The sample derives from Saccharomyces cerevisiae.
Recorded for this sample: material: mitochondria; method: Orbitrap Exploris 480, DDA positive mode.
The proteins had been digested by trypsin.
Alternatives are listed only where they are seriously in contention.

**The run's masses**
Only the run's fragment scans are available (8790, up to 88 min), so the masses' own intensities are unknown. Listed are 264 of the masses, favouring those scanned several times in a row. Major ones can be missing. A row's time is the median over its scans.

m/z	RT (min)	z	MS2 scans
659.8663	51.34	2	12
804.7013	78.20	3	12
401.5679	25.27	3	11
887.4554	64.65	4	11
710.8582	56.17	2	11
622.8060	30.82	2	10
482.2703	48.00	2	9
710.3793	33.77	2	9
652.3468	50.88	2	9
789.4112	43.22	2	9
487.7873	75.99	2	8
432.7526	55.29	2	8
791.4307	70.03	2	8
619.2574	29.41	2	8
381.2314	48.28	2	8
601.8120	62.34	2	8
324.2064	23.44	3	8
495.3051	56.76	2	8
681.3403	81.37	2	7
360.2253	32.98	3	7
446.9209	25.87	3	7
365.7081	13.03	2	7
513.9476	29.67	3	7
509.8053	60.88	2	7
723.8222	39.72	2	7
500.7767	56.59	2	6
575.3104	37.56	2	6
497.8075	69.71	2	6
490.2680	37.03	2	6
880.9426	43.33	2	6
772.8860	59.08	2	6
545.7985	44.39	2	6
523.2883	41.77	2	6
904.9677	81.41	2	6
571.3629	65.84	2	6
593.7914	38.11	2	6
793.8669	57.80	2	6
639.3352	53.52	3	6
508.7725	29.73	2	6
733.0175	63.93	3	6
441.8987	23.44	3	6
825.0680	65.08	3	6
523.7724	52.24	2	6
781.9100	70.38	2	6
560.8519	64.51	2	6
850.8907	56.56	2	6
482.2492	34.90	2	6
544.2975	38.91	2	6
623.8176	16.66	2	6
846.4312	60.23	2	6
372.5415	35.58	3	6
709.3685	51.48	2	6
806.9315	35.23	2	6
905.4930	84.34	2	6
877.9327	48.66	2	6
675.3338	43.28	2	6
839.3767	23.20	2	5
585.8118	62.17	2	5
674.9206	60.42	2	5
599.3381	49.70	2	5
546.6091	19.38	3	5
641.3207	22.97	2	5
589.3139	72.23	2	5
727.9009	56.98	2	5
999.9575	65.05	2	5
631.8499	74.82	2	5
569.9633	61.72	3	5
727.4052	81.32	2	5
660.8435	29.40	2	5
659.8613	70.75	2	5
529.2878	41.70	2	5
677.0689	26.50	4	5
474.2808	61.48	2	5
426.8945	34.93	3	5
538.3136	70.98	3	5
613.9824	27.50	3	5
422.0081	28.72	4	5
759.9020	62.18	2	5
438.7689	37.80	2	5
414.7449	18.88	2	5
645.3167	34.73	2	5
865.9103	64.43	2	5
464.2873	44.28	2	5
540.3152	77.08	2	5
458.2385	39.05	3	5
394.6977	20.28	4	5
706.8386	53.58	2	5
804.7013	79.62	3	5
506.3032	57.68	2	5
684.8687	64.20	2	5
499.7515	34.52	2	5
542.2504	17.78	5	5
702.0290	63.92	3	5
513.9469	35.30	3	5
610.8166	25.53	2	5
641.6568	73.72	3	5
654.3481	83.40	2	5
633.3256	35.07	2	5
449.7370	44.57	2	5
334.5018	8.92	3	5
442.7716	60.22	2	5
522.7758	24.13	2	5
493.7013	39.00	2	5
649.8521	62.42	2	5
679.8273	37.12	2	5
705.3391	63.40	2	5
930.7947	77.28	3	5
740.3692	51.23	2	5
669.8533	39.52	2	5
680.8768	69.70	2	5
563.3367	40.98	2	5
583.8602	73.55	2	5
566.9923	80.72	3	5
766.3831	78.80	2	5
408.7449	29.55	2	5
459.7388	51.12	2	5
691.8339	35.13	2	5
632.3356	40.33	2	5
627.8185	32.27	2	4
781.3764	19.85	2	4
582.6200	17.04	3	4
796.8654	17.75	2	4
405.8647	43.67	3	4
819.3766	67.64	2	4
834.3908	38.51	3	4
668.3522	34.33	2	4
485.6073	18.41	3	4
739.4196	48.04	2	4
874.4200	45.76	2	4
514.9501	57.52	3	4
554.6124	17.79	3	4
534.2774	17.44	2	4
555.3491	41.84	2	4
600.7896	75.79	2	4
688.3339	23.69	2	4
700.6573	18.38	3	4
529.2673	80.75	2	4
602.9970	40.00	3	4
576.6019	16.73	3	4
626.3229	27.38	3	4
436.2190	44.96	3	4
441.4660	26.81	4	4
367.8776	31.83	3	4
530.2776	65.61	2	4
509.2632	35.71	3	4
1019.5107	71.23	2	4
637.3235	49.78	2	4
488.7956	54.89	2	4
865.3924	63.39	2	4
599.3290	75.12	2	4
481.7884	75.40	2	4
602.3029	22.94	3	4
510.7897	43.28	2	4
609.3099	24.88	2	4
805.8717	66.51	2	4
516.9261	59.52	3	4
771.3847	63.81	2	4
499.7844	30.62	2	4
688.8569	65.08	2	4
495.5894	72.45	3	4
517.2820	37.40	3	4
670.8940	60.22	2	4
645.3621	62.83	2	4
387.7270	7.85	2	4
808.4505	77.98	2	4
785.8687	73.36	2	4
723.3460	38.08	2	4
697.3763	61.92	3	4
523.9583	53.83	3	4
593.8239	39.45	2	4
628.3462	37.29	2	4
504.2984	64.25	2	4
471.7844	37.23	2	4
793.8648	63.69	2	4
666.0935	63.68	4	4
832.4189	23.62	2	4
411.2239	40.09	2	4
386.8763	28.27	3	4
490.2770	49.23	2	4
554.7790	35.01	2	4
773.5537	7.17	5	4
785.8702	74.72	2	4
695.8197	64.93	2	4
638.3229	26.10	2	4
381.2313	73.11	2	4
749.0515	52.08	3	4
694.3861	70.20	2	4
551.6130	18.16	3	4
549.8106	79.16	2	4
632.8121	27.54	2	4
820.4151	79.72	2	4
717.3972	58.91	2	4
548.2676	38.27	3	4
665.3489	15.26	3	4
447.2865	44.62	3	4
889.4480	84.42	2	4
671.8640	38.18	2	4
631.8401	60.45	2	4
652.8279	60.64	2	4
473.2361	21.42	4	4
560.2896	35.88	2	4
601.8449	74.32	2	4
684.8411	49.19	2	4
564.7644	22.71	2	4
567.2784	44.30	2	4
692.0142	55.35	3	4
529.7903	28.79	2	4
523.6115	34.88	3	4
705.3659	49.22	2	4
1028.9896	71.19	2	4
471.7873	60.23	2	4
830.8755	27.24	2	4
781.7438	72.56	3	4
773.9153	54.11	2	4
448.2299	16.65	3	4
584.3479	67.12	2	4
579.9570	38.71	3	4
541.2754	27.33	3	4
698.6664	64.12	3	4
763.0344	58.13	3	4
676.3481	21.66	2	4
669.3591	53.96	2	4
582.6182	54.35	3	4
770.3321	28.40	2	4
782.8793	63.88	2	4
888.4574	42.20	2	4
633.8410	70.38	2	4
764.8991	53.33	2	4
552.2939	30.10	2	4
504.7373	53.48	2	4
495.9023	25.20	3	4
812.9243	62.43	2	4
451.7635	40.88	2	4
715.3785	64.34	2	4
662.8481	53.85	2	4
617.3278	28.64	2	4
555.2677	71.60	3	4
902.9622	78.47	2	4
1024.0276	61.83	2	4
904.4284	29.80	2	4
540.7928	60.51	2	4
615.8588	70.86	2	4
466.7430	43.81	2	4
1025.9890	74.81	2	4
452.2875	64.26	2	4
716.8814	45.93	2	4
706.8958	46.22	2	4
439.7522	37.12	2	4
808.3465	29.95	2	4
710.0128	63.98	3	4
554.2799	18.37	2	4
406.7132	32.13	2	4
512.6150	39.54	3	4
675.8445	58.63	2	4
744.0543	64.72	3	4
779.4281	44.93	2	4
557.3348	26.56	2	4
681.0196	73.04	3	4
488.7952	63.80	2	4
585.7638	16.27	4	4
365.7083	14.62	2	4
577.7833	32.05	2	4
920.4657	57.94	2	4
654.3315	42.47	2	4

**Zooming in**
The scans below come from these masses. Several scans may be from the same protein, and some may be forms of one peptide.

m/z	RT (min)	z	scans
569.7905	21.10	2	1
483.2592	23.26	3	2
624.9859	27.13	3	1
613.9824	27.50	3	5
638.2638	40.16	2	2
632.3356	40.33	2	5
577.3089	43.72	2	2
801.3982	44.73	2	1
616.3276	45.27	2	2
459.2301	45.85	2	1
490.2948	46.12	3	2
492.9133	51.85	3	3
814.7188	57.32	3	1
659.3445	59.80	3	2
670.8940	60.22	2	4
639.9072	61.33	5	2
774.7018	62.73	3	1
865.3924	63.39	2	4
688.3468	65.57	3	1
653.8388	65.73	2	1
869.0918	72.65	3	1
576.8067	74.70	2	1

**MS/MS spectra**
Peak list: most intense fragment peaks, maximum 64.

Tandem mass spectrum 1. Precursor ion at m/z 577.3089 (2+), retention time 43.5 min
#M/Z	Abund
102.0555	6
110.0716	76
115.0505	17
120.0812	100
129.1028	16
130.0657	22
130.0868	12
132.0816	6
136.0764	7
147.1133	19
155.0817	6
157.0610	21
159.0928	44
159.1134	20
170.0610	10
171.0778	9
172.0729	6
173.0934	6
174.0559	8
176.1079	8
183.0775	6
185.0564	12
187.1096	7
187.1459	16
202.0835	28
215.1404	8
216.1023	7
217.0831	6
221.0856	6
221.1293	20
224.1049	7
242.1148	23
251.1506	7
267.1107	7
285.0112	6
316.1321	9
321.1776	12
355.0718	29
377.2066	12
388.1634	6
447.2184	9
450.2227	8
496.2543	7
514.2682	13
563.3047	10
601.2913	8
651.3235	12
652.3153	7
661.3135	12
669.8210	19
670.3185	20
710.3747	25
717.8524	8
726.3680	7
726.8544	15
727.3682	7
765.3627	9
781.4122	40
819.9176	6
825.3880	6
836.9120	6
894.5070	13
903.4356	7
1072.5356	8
Sequence: ASTLAFIESSK, probability 98%
Peak labels: immonium E at 102.0555 | immonium F at 120.0812 | y1-H2O at 129.1028 | y1-NH3 at 130.0868 | y1 at 147.1133 | b3-H2O at 242.1148 | y3 at 321.1776 | y4 at 450.2227 | y5 at 563.3047 | y6 at 710.3747 | y7 at 781.4122

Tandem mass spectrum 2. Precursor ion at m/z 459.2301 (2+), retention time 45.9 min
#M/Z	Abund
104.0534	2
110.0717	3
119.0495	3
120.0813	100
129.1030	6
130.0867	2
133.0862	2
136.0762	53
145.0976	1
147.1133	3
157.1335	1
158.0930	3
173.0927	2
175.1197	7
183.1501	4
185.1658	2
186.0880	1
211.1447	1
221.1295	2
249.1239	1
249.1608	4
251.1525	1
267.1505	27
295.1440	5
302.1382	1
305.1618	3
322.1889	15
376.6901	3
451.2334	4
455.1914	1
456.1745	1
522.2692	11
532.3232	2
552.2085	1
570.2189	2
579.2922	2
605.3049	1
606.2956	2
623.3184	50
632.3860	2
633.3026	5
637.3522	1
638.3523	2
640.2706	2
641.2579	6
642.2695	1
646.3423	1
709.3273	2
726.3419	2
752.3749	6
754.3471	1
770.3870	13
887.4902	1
Sequence: FFTAEFR, probability 99%
Peak labels: immonium F at 120.0813 | internal TA-CO at 145.0976 | y1-NH3 at 158.0930 | internal TA at 173.0927 | y1 at 175.1197 | internal FT-CO at 221.1295 | internal FT at 249.1239 | a2 at 267.1505 | b2 at 295.1440 | internal TAE at 302.1382 | y2-NH3 at 305.1618 | y2 at 322.1889 | y6-H2O++ at 376.6901 | y3 at 451.2334 | y4 at 522.2692 | y5-H2O at 605.3049 | y5-NH3 at 606.2956 | y5 at 623.3184 | y6-H2O at 752.3749 | y6 at 770.3870

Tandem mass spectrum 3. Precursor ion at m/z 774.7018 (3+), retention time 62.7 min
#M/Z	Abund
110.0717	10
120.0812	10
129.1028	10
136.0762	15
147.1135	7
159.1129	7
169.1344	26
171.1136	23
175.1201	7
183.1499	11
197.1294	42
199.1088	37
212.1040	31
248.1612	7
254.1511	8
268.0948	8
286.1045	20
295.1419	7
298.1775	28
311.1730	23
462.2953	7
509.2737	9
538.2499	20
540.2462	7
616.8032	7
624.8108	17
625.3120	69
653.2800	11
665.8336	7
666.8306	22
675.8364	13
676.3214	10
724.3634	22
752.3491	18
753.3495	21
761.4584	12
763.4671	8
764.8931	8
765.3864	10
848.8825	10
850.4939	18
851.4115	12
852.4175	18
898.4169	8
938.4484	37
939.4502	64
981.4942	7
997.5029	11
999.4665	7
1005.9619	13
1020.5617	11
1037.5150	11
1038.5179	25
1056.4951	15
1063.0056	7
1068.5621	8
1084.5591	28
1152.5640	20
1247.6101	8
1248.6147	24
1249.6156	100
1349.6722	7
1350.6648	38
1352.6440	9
Sequence: TPLNTVMDSLGHGGQQYFNSR, probability 90%
Peak labels: immonium H at 110.0717 | immonium F at 120.0812 | immonium Y at 136.0762 | a2 at 171.1136 | y1 at 175.1201 | b2 at 199.1088 | b5-H2O at 509.2737 | b12-H2O++ at 624.8108 | y15++ at 848.8825 | y16++ at 898.4169 | y8 at 999.4665 | y18++ at 1005.9619 | y9 at 1056.4951 | b12-H2O at 1248.6147

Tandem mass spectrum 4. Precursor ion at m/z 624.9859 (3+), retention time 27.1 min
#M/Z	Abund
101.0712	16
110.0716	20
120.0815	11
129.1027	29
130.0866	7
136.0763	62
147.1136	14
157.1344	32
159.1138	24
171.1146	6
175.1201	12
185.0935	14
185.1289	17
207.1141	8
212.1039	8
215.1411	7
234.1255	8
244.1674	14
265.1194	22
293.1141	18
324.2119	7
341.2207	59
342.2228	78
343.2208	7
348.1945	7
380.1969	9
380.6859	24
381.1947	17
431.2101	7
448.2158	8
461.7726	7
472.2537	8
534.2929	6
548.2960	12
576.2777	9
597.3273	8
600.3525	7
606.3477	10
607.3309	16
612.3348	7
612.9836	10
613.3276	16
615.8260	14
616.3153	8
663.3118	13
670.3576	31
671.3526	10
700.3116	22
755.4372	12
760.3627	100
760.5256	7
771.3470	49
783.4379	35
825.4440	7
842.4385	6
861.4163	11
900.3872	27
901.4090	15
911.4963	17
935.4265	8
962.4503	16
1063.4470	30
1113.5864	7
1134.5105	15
Sequence: LRDDLGLQTTPSQASDR, probability 99%
Peak labels: immonium Q at 101.0712 | y1 at 175.1201 | y7++ at 380.6859 | y8++ at 431.2101 | y4 at 448.2158 | b10-H2O++ at 548.2960 | y5 at 576.2777 | b5 at 613.3276 | y6 at 663.3118 | b6 at 670.3576 | y7 at 760.3627 | b7 at 783.4379 | y8 at 861.4163 | b8 at 911.4963 | y9 at 962.4503 | b10 at 1113.5864

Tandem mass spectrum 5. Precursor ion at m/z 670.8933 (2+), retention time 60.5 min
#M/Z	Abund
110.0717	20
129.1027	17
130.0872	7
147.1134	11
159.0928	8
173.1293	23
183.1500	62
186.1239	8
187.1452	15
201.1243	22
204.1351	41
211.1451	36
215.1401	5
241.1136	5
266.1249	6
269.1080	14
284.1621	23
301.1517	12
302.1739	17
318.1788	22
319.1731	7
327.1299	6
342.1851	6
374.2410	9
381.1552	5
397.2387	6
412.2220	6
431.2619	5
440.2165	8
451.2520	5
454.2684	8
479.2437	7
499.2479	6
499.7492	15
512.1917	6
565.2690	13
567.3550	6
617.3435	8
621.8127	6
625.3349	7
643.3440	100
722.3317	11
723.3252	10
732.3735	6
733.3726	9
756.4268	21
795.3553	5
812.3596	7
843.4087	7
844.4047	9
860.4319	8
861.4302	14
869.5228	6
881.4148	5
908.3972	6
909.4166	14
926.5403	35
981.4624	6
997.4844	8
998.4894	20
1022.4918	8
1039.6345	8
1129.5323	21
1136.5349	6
Sequence: SLTIGLIPGDGIGK, probability 99%
Peak labels: y1-H2O at 129.1027 | y1-NH3 at 130.0872 | y1 at 147.1134 | a2 at 173.1293 | internal IP-CO at 183.1500 | y2-H2O at 186.1239 | internal LT-CO at 187.1452 | b2 at 201.1243 | y2 at 204.1351 | internal IP at 211.1451 | internal LT at 215.1401 | b3-H2O at 284.1621 | b3 at 302.1739 | internal PGDG at 327.1299 | y4 at 374.2410 | internal PGDGI at 440.2165 | b5-H2O at 454.2684 | b6-H2O at 567.3550 | y7-H2O at 625.3349 | y7 at 643.3440 | y8 at 756.4268 | y9 at 869.5228 | y10 at 926.5403

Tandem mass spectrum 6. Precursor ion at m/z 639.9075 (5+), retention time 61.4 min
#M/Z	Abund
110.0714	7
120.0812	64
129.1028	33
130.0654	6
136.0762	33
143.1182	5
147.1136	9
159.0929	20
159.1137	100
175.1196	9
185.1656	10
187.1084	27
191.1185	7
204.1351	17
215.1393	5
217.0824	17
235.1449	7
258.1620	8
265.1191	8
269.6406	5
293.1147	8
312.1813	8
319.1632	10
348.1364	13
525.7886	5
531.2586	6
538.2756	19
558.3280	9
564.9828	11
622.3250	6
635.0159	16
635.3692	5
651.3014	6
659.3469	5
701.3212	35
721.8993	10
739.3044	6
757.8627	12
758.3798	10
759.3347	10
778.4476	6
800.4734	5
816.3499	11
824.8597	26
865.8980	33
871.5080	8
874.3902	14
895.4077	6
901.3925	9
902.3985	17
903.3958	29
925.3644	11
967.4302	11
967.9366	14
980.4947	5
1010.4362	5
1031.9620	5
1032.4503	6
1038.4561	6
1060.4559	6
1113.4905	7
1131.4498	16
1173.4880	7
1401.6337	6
Sequence: VLKPGGTFAVYEWVMTDKYDENNPEHR, probability 99%
Peak labels: immonium H at 110.0714 | immonium F at 120.0812 | immonium Y at 136.0762 | immonium W at 159.0929 | y1 at 175.1196 | a2 at 185.1656 | y4++ at 269.6406 | y2 at 312.1813 | internal PGGTFA at 531.2586 | y4 at 538.2756 | b11-H2O++ at 558.3280 | y10++ at 651.3014 | y12++ at 759.3347 | b8 at 800.4734 | y13-NH3++ at 816.3499 | y13++ at 824.8597 | b9 at 871.5080 | y14++ at 874.3902 | y7 at 895.4077 | y15++ at 967.4302 | y15++ 13C at 967.9366 | y8 at 1010.4362 | y16++ at 1031.9620 | y17++ at 1113.4905 | y9 at 1173.4880

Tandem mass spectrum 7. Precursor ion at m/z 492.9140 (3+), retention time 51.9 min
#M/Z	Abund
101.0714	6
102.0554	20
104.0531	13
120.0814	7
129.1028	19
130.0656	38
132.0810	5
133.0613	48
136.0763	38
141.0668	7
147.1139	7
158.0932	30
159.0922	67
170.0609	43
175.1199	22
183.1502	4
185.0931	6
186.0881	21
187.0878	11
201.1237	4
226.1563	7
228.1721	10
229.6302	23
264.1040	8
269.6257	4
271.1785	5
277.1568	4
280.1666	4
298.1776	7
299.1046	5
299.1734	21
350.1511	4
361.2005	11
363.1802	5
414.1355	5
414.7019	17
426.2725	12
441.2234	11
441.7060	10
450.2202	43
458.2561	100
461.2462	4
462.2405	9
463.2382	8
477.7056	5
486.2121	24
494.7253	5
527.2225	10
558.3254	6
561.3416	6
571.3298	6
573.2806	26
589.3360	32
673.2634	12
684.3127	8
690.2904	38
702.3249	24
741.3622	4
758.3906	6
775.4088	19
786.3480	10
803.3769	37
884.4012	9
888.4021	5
Sequence: KPSIYWEDPWR, probability 99%
Peak labels: immonium E at 102.0554 | immonium Y at 136.0763 | y1-NH3 at 158.0932 | immonium W at 159.0922 | y1 at 175.1199 | internal PS at 185.0931 | internal SI at 201.1237 | b2 at 226.1563 | y3++ at 229.6302 | internal IY at 277.1568 | internal PSI-H2O at 280.1666 | internal PSI at 298.1776 | internal YW at 350.1511 | y2 at 361.2005 | b4 at 426.2725 | y3-NH3 at 441.2234 | y10+++ at 450.2202 | y3 at 458.2561 | internal IYW at 463.2382 | a5 at 561.3416 | b5-H2O at 571.3298 | y4 at 573.2806 | b5 at 589.3360 | y5-H2O at 684.3127 | y5 at 702.3249 | b6-NH3 at 758.3906 | y6 at 888.4021

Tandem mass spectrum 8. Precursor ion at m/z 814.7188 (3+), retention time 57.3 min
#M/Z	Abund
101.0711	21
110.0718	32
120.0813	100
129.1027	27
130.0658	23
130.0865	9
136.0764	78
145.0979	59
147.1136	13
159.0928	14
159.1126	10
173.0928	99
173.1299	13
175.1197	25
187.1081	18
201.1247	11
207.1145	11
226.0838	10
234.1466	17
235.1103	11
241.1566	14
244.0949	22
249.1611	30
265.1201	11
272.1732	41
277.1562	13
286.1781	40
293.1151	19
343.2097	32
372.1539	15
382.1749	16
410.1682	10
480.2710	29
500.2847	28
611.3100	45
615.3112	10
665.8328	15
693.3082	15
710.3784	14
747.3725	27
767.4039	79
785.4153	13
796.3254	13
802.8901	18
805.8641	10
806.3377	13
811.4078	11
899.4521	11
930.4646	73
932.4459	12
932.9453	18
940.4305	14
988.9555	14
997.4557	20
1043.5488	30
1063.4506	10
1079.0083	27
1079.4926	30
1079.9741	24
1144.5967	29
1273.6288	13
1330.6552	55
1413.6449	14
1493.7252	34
Sequence: TAIYENEQYGETLYGVMHAPR, probability 99%
Peak labels: immonium Q at 101.0711 | immonium H at 110.0718 | immonium Y at 136.0764 | a2 at 145.0979 | b2 at 173.0928 | y1 at 175.1197 | internal EN-H2O at 226.0838 | internal EN at 244.0949 | internal IY-CO at 249.1611 | internal YE-CO at 265.1201 | y2 at 272.1732 | internal IY at 277.1562 | b3 at 286.1781 | internal YE at 293.1151 | y3 at 343.2097 | internal NEQ at 372.1539 | y4 at 480.2710 | y5 at 611.3100 | y12++ at 665.8328 | y6 at 710.3784 | y13++ at 747.3725 | y7 at 767.4039 | y14-NH3++ at 802.8901 | y14++ at 811.4078 | y8 at 930.4646 | y16++ at 932.9453 | y17-NH3++ at 988.9555 | y17++ at 997.4557 | y9 at 1043.5488 | y18++ at 1079.0083 | y10 at 1144.5967 | y11 at 1273.6288 | y12 at 1330.6552 | y13 at 1493.7252

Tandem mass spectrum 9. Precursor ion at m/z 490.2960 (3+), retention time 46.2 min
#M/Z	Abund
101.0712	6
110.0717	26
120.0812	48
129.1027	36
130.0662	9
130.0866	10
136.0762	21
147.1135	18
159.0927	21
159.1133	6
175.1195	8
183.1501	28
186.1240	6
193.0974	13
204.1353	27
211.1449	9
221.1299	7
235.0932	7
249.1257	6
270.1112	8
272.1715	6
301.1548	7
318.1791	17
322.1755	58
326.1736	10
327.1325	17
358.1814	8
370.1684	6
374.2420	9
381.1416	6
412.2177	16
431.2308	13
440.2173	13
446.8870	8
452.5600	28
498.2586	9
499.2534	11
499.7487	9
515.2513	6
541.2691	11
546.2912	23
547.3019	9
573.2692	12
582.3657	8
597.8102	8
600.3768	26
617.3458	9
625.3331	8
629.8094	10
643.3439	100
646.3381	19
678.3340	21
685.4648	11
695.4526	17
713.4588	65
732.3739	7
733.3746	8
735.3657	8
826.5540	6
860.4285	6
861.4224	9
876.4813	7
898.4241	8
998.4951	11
Against scan 5, the neutral mass is about 128.09 Da heavier. Recurring here: that scan's y1, y2, y4 and y7.
Sequence: KSLTIGLIPGDGIGK, probability 99%
Peak labels: y1-H2O at 129.1027 | y1-NH3 at 130.0866 | y1 at 147.1135 | y3++ at 159.1133 | y2-H2O at 186.1240 | y2 at 204.1353 | internal PGD at 270.1112 | y7++ at 322.1755 | internal PGDG at 327.1325 | y4 at 374.2420 | internal PGDGI at 440.2173 | y6 at 546.2912 | b6-H2O at 582.3657 | b6 at 600.3768 | y7-H2O at 625.3331 | y7 at 643.3439 | a7 at 685.4648 | b7-H2O at 695.4526 | b7 at 713.4588

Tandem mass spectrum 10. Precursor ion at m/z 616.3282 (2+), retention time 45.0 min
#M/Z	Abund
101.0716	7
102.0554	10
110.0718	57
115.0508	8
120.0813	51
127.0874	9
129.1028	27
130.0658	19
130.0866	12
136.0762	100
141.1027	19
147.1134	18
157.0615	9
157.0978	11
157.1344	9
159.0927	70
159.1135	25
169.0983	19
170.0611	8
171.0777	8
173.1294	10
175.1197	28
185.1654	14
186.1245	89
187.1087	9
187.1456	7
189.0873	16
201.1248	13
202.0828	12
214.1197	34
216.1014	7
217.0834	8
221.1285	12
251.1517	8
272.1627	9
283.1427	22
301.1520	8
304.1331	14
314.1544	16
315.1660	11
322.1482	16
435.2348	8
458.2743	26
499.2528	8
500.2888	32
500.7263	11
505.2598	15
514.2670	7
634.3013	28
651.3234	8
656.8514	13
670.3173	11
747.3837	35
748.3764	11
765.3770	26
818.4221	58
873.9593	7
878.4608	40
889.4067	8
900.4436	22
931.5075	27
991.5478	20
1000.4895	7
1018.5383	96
Sequence: NVSLAIEMAQR, probability 99%
Peak labels: immonium Q at 101.0716 | immonium E at 102.0554 | y1 at 175.1197 | a2 at 186.1245 | b2 at 214.1197 | internal SLA at 272.1627 | b3-H2O at 283.1427 | b3 at 301.1520 | y4 at 505.2598 | y5 at 634.3013 | y6 at 747.3837 | y7 at 818.4221 | y8 at 931.5075 | y9 at 1018.5383

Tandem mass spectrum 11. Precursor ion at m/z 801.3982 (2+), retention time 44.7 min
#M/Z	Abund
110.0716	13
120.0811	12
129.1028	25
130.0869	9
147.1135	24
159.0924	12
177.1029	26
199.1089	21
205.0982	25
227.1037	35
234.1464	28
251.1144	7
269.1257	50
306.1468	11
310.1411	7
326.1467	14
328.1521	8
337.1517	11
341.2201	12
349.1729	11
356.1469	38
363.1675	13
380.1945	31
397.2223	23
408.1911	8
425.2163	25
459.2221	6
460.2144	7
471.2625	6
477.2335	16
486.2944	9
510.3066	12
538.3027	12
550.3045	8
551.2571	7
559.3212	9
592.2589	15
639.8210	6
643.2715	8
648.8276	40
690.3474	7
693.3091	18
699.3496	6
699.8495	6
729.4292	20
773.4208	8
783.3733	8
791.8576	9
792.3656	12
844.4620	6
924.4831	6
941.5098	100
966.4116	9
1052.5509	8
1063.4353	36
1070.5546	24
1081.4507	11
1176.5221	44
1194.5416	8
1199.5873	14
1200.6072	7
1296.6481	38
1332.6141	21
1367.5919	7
Sequence: GFTPEEPDGLNNALK, probability 90%
Peak labels: immonium F at 120.0811 | y1-H2O at 129.1028 | y1-NH3 at 130.0869 | y1 at 147.1135 | a2 at 177.1029 | b2 at 205.0982 | b3 at 306.1468 | internal TPE-H2O at 310.1411 | internal TPE at 328.1521 | internal PEE at 356.1469 | y9++ at 471.2625 | y5 at 559.3212 | y12-H2O++ at 639.8210 | b6-H2O at 643.2715 | y12++ at 648.8276 | y13-H2O++ at 690.3474 | y13++ at 699.3496 | y13++ 13C at 699.8495 | y7 at 729.4292 | y8 at 844.4620 | y9-NH3 at 924.4831 | y9 at 941.5098 | y10-H2O at 1052.5509 | y10 at 1070.5546 | y11 at 1199.5873 | y12 at 1296.6481

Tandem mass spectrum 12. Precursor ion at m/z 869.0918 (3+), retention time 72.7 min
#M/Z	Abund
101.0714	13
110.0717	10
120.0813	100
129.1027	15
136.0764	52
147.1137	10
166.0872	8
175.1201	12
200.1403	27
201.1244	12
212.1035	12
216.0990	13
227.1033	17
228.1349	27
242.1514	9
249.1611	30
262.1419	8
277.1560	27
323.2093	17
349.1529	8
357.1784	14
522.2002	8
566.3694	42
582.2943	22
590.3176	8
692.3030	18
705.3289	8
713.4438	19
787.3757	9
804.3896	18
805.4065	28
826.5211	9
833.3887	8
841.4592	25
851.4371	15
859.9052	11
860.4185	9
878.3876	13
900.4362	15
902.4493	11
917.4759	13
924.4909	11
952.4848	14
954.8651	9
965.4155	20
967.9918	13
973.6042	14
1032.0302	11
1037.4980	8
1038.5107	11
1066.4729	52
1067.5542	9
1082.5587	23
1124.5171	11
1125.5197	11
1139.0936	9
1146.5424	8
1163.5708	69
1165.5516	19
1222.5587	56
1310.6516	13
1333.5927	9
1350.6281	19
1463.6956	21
Sequence: NLEYGQVLYSQFPNFSQTQVDK, probability 99%
Peak labels: immonium Q at 101.0714 | immonium F at 120.0813 | y1-H2O at 129.1027 | immonium Y at 136.0764 | y1 at 147.1137 | a2 at 200.1403 | b2 at 228.1349 | y2 at 262.1419 | internal YGQ at 349.1529 | b3 at 357.1784 | y10++ at 582.2943 | y5 at 590.3176 | b6 at 705.3289 | b7-NH3 at 787.3757 | b7 at 804.3896 | y7 at 805.4065 | b8-NH3 at 900.4362 | b8 at 917.4759 | y8 at 952.4848 | y10-NH3 at 1146.5424 | y10 at 1163.5708 | y11 at 1310.6516

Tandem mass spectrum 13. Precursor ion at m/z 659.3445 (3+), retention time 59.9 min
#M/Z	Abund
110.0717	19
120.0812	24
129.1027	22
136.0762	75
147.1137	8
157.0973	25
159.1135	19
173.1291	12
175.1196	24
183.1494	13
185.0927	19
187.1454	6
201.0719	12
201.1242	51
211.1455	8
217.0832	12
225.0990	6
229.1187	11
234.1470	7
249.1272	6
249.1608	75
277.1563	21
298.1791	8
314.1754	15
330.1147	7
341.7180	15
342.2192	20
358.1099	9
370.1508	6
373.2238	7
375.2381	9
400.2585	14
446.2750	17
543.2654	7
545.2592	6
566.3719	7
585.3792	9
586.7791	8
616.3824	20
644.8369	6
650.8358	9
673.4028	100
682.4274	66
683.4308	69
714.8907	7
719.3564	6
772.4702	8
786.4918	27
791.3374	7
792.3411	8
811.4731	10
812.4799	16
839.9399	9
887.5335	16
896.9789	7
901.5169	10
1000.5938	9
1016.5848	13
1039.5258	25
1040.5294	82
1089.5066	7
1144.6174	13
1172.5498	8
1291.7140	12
Sequence: SPIYSHFQETLGGLATVR, probability 99%
Peak labels: immonium H at 110.0717 | immonium F at 120.0812 | immonium Y at 136.0762 | a2 at 157.0973 | y1 at 175.1196 | b2 at 185.0927 | b3 at 298.1791 | y3 at 375.2381 | y4 at 446.2750 | b9++ at 545.2592 | b10-H2O++ at 586.7791 | y6 at 616.3824 | y7 at 673.4028 | y13++ at 714.8907 | y8 at 786.4918 | y15++ at 839.9399 | y9 at 887.5335 | y10 at 1016.5848 | b9 at 1089.5066 | b10-H2O at 1172.5498 | y12 at 1291.7140

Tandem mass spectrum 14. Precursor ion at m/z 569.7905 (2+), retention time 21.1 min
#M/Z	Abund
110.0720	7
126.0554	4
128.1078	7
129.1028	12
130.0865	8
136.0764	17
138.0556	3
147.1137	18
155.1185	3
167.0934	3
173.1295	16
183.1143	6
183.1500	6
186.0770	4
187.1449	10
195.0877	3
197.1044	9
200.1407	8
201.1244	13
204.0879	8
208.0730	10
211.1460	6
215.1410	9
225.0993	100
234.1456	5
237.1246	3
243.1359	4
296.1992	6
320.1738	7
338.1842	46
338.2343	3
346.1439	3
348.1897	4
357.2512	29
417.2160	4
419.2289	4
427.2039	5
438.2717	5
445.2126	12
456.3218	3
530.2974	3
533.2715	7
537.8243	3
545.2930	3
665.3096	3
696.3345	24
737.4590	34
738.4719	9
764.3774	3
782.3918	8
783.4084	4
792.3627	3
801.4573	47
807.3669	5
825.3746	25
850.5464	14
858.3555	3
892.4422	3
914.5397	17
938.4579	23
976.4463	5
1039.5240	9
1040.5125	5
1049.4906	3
Sequence: VTLEYNANSK, probability 99%
Peak labels: y1-H2O at 129.1028 | y1-NH3 at 130.0865 | immonium Y at 136.0764 | y1 at 147.1137 | a2 at 173.1295 | b2-H2O at 183.1143 | b2 at 201.1244 | y2 at 234.1456 | b3-H2O at 296.1992 | y3 at 348.1897 | y4 at 419.2289 | y5 at 533.2715 | y6 at 696.3345 | y7-H2O at 807.3669 | y7 at 825.3746 | y8 at 938.4579

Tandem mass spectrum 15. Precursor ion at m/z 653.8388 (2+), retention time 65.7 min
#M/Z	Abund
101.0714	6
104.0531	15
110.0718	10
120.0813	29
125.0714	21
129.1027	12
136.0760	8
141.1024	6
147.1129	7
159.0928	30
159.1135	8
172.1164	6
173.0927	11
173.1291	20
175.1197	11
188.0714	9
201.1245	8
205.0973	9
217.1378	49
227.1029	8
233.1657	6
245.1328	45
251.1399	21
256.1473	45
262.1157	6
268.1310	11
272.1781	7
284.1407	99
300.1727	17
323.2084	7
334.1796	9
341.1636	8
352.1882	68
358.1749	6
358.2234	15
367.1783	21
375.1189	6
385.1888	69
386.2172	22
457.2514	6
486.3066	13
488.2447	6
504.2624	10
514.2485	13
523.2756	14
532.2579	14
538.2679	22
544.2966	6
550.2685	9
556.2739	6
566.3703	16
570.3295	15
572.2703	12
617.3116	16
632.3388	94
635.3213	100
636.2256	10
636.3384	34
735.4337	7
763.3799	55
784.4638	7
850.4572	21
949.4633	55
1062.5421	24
Sequence: MLLWMPSTTAR, probability 99%
Peak labels: immonium M at 104.0531 | immonium W at 159.0928 | y1 at 175.1197 | a2 at 217.1378 | b2 at 245.1328 | b4 at 544.2966 | y6 at 632.3388 | y7 at 763.3799 | y8 at 949.4633 | y9 at 1062.5421

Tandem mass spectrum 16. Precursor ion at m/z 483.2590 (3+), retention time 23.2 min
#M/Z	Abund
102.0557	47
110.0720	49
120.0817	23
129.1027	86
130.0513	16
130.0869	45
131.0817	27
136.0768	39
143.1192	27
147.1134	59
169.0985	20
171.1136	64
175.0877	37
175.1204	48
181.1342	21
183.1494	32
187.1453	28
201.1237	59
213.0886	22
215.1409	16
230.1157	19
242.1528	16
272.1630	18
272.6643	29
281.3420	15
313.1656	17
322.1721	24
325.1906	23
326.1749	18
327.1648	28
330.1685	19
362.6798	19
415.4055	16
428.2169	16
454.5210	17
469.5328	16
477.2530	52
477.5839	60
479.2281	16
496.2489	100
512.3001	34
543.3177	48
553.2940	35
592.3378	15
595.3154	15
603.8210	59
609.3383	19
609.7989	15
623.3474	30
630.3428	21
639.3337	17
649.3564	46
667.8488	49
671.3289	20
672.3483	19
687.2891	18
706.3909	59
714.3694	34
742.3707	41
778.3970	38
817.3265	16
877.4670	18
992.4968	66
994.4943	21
Sequence: LGATIDVEHSHLR, probability 99%
Peak labels: immonium E at 102.0557 | immonium H at 110.0720 | a2 at 143.1192 | b2 at 171.1136 | y1 at 175.1204 | internal GAT at 230.1157 | b3 at 242.1528 | b4-H2O at 325.1906 | internal TID at 330.1685 | parent-H2O+++ at 477.2530 | parent-NH3+++ at 477.5839 | y4 at 512.3001 | y9++ at 553.2940 | y10++ at 603.8210 | y11++ at 639.3337 | y5 at 649.3564 | y12++ at 667.8488 | y6 at 778.3970 | y7 at 877.4670 | y8 at 992.4968

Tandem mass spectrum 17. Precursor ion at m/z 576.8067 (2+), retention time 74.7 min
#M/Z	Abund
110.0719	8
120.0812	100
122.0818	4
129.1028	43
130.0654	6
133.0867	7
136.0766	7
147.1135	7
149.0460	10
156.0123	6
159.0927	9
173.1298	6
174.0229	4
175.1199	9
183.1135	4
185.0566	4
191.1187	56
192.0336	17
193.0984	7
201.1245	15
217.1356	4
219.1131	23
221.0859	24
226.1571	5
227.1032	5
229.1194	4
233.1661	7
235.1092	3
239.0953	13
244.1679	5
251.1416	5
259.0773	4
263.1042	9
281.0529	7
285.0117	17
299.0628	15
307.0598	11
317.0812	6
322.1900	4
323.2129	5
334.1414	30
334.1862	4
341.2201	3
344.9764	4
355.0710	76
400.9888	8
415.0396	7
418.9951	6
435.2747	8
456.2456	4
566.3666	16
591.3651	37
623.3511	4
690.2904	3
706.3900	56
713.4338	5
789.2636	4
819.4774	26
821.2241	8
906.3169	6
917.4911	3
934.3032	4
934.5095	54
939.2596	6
Sequence: AFDIDGVLFR, probability 99%
Peak labels: immonium F at 120.0812 | y1 at 175.1199 | a2 at 191.1187 | internal DI-CO at 201.1245 | b2 at 219.1131 | internal DI at 229.1194 | internal FD-CO at 235.1092 | internal FD at 263.1042 | y2 at 322.1900 | b3 at 334.1414 | y3 at 435.2747 | y5 at 591.3651 | y6 at 706.3900 | y7 at 819.4774 | y8 at 934.5095

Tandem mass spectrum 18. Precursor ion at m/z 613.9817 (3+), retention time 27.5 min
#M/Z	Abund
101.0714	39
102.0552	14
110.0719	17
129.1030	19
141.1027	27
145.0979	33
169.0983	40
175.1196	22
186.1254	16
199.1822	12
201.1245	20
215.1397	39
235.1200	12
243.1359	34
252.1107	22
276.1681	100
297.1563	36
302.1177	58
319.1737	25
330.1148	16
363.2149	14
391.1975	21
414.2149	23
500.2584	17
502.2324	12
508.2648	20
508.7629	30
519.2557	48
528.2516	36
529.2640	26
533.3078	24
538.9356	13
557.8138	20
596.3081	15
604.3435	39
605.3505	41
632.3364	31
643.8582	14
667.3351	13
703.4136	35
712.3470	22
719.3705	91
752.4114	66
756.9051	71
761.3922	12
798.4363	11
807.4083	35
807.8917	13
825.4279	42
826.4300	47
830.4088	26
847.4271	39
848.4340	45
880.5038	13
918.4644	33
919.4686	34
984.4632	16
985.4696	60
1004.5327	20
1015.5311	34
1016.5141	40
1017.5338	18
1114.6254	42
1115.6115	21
Sequence: LYHNPSLPAQSIQDTR, probability 99%
Peak labels: immonium Q at 101.0714 | immonium H at 110.0719 | y1 at 175.1196 | y2 at 276.1681 | internal PAQ at 297.1563 | y3 at 391.1975 | b3 at 414.2149 | y4-NH3 at 502.2324 | y9++ at 508.2648 | y4 at 519.2557 | b4 at 528.2516 | y5 at 632.3364 | b6 at 712.3470 | y6 at 719.3705 | b7-H2O at 807.4083 | b7 at 825.4279 | y7-NH3 at 830.4088 | y7 at 847.4271 | y8 at 918.4644 | y8 13C at 919.4686 | y9 at 1015.5311

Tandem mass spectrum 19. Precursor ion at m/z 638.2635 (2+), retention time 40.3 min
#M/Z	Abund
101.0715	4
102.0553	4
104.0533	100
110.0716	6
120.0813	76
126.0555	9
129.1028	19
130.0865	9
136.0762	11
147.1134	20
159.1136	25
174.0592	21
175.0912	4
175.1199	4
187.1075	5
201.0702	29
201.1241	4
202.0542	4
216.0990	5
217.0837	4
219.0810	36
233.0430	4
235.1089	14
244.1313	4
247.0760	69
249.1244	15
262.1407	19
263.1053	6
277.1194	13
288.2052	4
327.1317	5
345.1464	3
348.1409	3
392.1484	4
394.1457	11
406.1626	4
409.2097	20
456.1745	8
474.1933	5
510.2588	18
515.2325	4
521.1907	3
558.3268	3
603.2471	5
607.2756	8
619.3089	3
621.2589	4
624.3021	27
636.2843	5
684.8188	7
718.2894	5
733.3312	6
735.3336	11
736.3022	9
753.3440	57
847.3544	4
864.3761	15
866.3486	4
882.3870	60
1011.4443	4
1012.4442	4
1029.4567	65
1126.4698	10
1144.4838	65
Sequence: MDFEENTFDK, probability 99%
Peak labels: immonium E at 102.0553 | immonium M at 104.0533 | immonium F at 120.0813 | y1-H2O at 129.1028 | y1-NH3 at 130.0865 | y1 at 147.1134 | internal NT at 216.0990 | a2 at 219.0810 | internal DF-CO at 235.1089 | y2-H2O at 244.1313 | b2 at 247.0760 | internal TF at 249.1244 | y2 at 262.1407 | internal DF at 263.1053 | internal FE at 277.1194 | internal DFE at 392.1484 | b3 at 394.1457 | internal FEE at 406.1626 | y3 at 409.2097 | y4 at 510.2588 | y8++ at 515.2325 | internal DFEE at 521.1907 | y5-NH3 at 607.2756 | y5 at 624.3021 | y6-H2O at 735.3336 | y6 at 753.3440 | y7-H2O at 864.3761 | y7 at 882.3870 | y8-H2O at 1011.4443 | y8-H2O 13C at 1012.4442 | y8 at 1029.4567 | y9-H2O at 1126.4698 | y9 at 1144.4838

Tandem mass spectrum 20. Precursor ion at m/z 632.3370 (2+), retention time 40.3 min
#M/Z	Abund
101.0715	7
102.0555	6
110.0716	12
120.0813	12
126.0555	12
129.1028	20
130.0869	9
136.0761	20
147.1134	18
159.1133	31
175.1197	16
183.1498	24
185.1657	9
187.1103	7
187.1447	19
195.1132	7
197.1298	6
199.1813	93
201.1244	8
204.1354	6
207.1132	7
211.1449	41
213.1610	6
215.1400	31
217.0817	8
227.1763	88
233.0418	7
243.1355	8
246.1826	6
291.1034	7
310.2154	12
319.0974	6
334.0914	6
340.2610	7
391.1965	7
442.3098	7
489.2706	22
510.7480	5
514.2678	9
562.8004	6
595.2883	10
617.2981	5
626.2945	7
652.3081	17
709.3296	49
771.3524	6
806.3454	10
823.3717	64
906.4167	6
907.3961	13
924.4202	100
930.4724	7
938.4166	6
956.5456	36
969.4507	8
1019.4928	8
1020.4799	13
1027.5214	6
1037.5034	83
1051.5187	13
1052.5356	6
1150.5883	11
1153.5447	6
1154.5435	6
Sequence: ILLTNGGGFSER, probability 99%
Peak labels: immonium E at 102.0555 | immonium F at 120.0813 | y1 at 175.1197 | internal LT-CO at 187.1447 | internal LT-H2O at 197.1298 | a2 at 199.1813 | internal LT at 215.1400 | internal SE at 217.0817 | b2 at 227.1763 | b3 at 340.2610 | y3 at 391.1965 | y10-NH3++ at 510.7480 | y5 at 595.2883 | y6 at 652.3081 | y7 at 709.3296 | y8-NH3 at 806.3454 | y8 at 823.3717 | y9-H2O at 906.4167 | y9-NH3 at 907.3961 | y9 at 924.4202 | y10-H2O at 1019.4928 | y10-NH3 at 1020.4799 | y10 at 1037.5034 | y11 at 1150.5883

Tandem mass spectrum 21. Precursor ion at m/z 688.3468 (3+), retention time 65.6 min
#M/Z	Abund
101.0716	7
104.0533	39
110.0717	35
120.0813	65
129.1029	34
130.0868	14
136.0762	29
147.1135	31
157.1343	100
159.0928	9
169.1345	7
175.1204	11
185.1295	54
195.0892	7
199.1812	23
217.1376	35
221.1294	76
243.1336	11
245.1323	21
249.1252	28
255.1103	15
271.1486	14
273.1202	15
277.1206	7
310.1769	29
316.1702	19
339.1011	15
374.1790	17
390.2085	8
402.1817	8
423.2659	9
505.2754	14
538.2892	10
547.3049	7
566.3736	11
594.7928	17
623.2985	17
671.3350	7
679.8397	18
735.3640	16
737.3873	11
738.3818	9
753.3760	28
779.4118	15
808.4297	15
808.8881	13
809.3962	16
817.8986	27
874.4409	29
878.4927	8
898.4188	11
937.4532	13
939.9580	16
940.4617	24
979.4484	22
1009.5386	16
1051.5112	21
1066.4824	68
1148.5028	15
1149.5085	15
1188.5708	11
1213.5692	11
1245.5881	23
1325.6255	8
Sequence: ALMLEFLGHNEAAQDIYK, probability 99%
Peak labels: immonium Q at 101.0716 | immonium M at 104.0533 | immonium H at 110.0717 | immonium F at 120.0813 | y1-H2O at 129.1029 | y1-NH3 at 130.0868 | immonium Y at 136.0762 | y1 at 147.1135 | a2 at 157.1343 | b2 at 185.1295 | internal GH at 195.0892 | internal LM-CO at 217.1376 | internal LE at 243.1336 | internal LM at 245.1323 | internal EF-CO at 249.1252 | internal EF at 277.1206 | y2 at 310.1769 | b3 at 316.1702 | internal MLE at 374.1790 | y3 at 423.2659 | y4 at 538.2892 | y10++ at 594.7928 | y11++ at 623.2985 | y12-NH3++ at 671.3350 | y12++ at 679.8397 | y6 at 737.3873 | y13++ at 753.3760 | y7 at 808.4297 | y14-H2O++ at 808.8881 | y14-H2O++ 13C at 809.3962 | y14++ at 817.8986 | y15++ at 874.4409 | y16++ at 939.9580 | y16++ 13C at 940.4617 | y9 at 1051.5112 | y10 at 1188.5708 | y11 at 1245.5881

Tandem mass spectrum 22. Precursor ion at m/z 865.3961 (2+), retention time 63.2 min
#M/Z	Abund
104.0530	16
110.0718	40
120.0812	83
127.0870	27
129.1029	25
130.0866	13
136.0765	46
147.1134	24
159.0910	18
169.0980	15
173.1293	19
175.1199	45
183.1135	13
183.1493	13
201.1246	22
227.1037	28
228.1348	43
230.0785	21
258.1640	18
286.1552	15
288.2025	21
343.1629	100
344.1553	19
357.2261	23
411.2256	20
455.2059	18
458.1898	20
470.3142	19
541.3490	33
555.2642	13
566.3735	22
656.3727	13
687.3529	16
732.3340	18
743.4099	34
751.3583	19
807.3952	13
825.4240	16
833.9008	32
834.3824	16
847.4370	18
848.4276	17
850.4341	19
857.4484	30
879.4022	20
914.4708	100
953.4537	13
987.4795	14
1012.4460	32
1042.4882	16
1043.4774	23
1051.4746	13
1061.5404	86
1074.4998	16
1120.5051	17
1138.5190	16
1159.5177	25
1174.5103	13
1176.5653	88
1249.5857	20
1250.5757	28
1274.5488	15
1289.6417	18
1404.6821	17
Sequence: LNDLDFGNSDAIS(+79.97)LR, probability 99%
Peak labels: immonium F at 120.0812 | y1 at 175.1199 | b2 at 228.1348 | internal ND at 230.0785 | y2 at 288.2025 | b3 at 343.1629 | y3-H3PO4 at 357.2261 | y3 at 455.2059 | internal NDLD at 458.1898 | y4-H3PO4 at 470.3142 | y5-H3PO4 at 541.3490 | y6-H3PO4 at 656.3727 | y7-H3PO4 at 743.4099 | y8-H3PO4 at 857.4484 | y9-H3PO4 at 914.4708 | y9 at 1012.4460 | y10-H3PO4 at 1061.5404 | y10 at 1159.5177 | y11-H3PO4 at 1176.5653 | y11 at 1274.5488 | y12-H3PO4 at 1289.6417 | y13-H3PO4 at 1404.6821

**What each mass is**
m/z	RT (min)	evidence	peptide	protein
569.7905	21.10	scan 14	VTLEYNANSK	SEC72
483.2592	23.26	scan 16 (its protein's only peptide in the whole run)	LGATIDVEHSHLR	GTR1 (rests on one peptide)
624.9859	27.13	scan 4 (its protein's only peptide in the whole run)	LRDDLGLQTTPSQASDR	IML2 (rests on one peptide)
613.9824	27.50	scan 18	LYHNPSLPAQSIQDTR	JEN1
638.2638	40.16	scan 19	MDFEENTFDK	ERG6
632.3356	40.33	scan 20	ILLTNGGGFSER	YKR070W
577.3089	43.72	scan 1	ASTLAFIESSK	AIM45
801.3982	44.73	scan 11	GFTPEEPDGLNNALK	MDH1
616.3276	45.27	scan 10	NVSLAIEMAQR	SEC72
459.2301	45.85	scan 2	FFTAEFR	SHE10
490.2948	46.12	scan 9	KSLTIGLIPGDGIGK	LYS12
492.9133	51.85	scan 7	KPSIYWEDPWR	MHR1
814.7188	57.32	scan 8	TAIYENEQYGETLYGVMHAPR	GAA1
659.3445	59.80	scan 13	SPIYSHFQETLGGLATVR	YCF1
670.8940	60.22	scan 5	SLTIGLIPGDGIGK	LYS12
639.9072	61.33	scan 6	VLKPGGTFAVYEWVMTDKYDENNPEHR	ERG6
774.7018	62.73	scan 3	TPLNTVMDSLGHGGQQYFNSR	MTF1
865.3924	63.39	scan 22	LNDLDFGNSDAIS(+79.97)LR	YCF1
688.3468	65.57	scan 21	ALMLEFLGHNEAAQDIYK	LYS12
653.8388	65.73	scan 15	MLLWMPSTTAR	MTF1
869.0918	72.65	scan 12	NLEYGQVLYSQFPNFSQTQVDK	MHR1
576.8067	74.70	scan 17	AFDIDGVLFR	YKR070W

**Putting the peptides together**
- Scans 3 and 15: 2 peptides of Mitochondrial transcription factor 1 (MTF1, P14908). These scans cover residues 168-178 and 272-292 of its 341 residues.
- Scans 5, 9 and 21: 3 peptides of Homoisocitrate dehydrogenase, mitochondrial (LYS12, P40495). These scans cover residues 22-36 and 321-338 of its 371 residues.
- Scans 6 and 19: 2 peptides of Sterol 24-C-methyltransferase ERG6 (ERG6, P25087). These scans cover residues 181-190 and 213-239 of its 383 residues.
- Scans 7 and 12: 2 peptides of Large ribosomal subunit protein mL67 (MHR1, Q06630). These scans cover residues 31-52 and 160-170 of its 226 residues.
- Scans 10 and 14: 2 peptides of Translocation protein SEC72 (SEC72, P39742). These scans cover residues 2-11 and 80-90 of its 193 residues.
- Scans 13 and 22: 2 peptides of Metal resistance protein YCF1 (YCF1, P39109). These scans cover residues 891-905 and 1126-1143 of its 1515 residues.
- Scans 17 and 20: 2 peptides of Mitochondrial hydrolase YKR070W (YKR070W, P36151). These scans cover residues 17-26 and 49-60 of its 352 residues.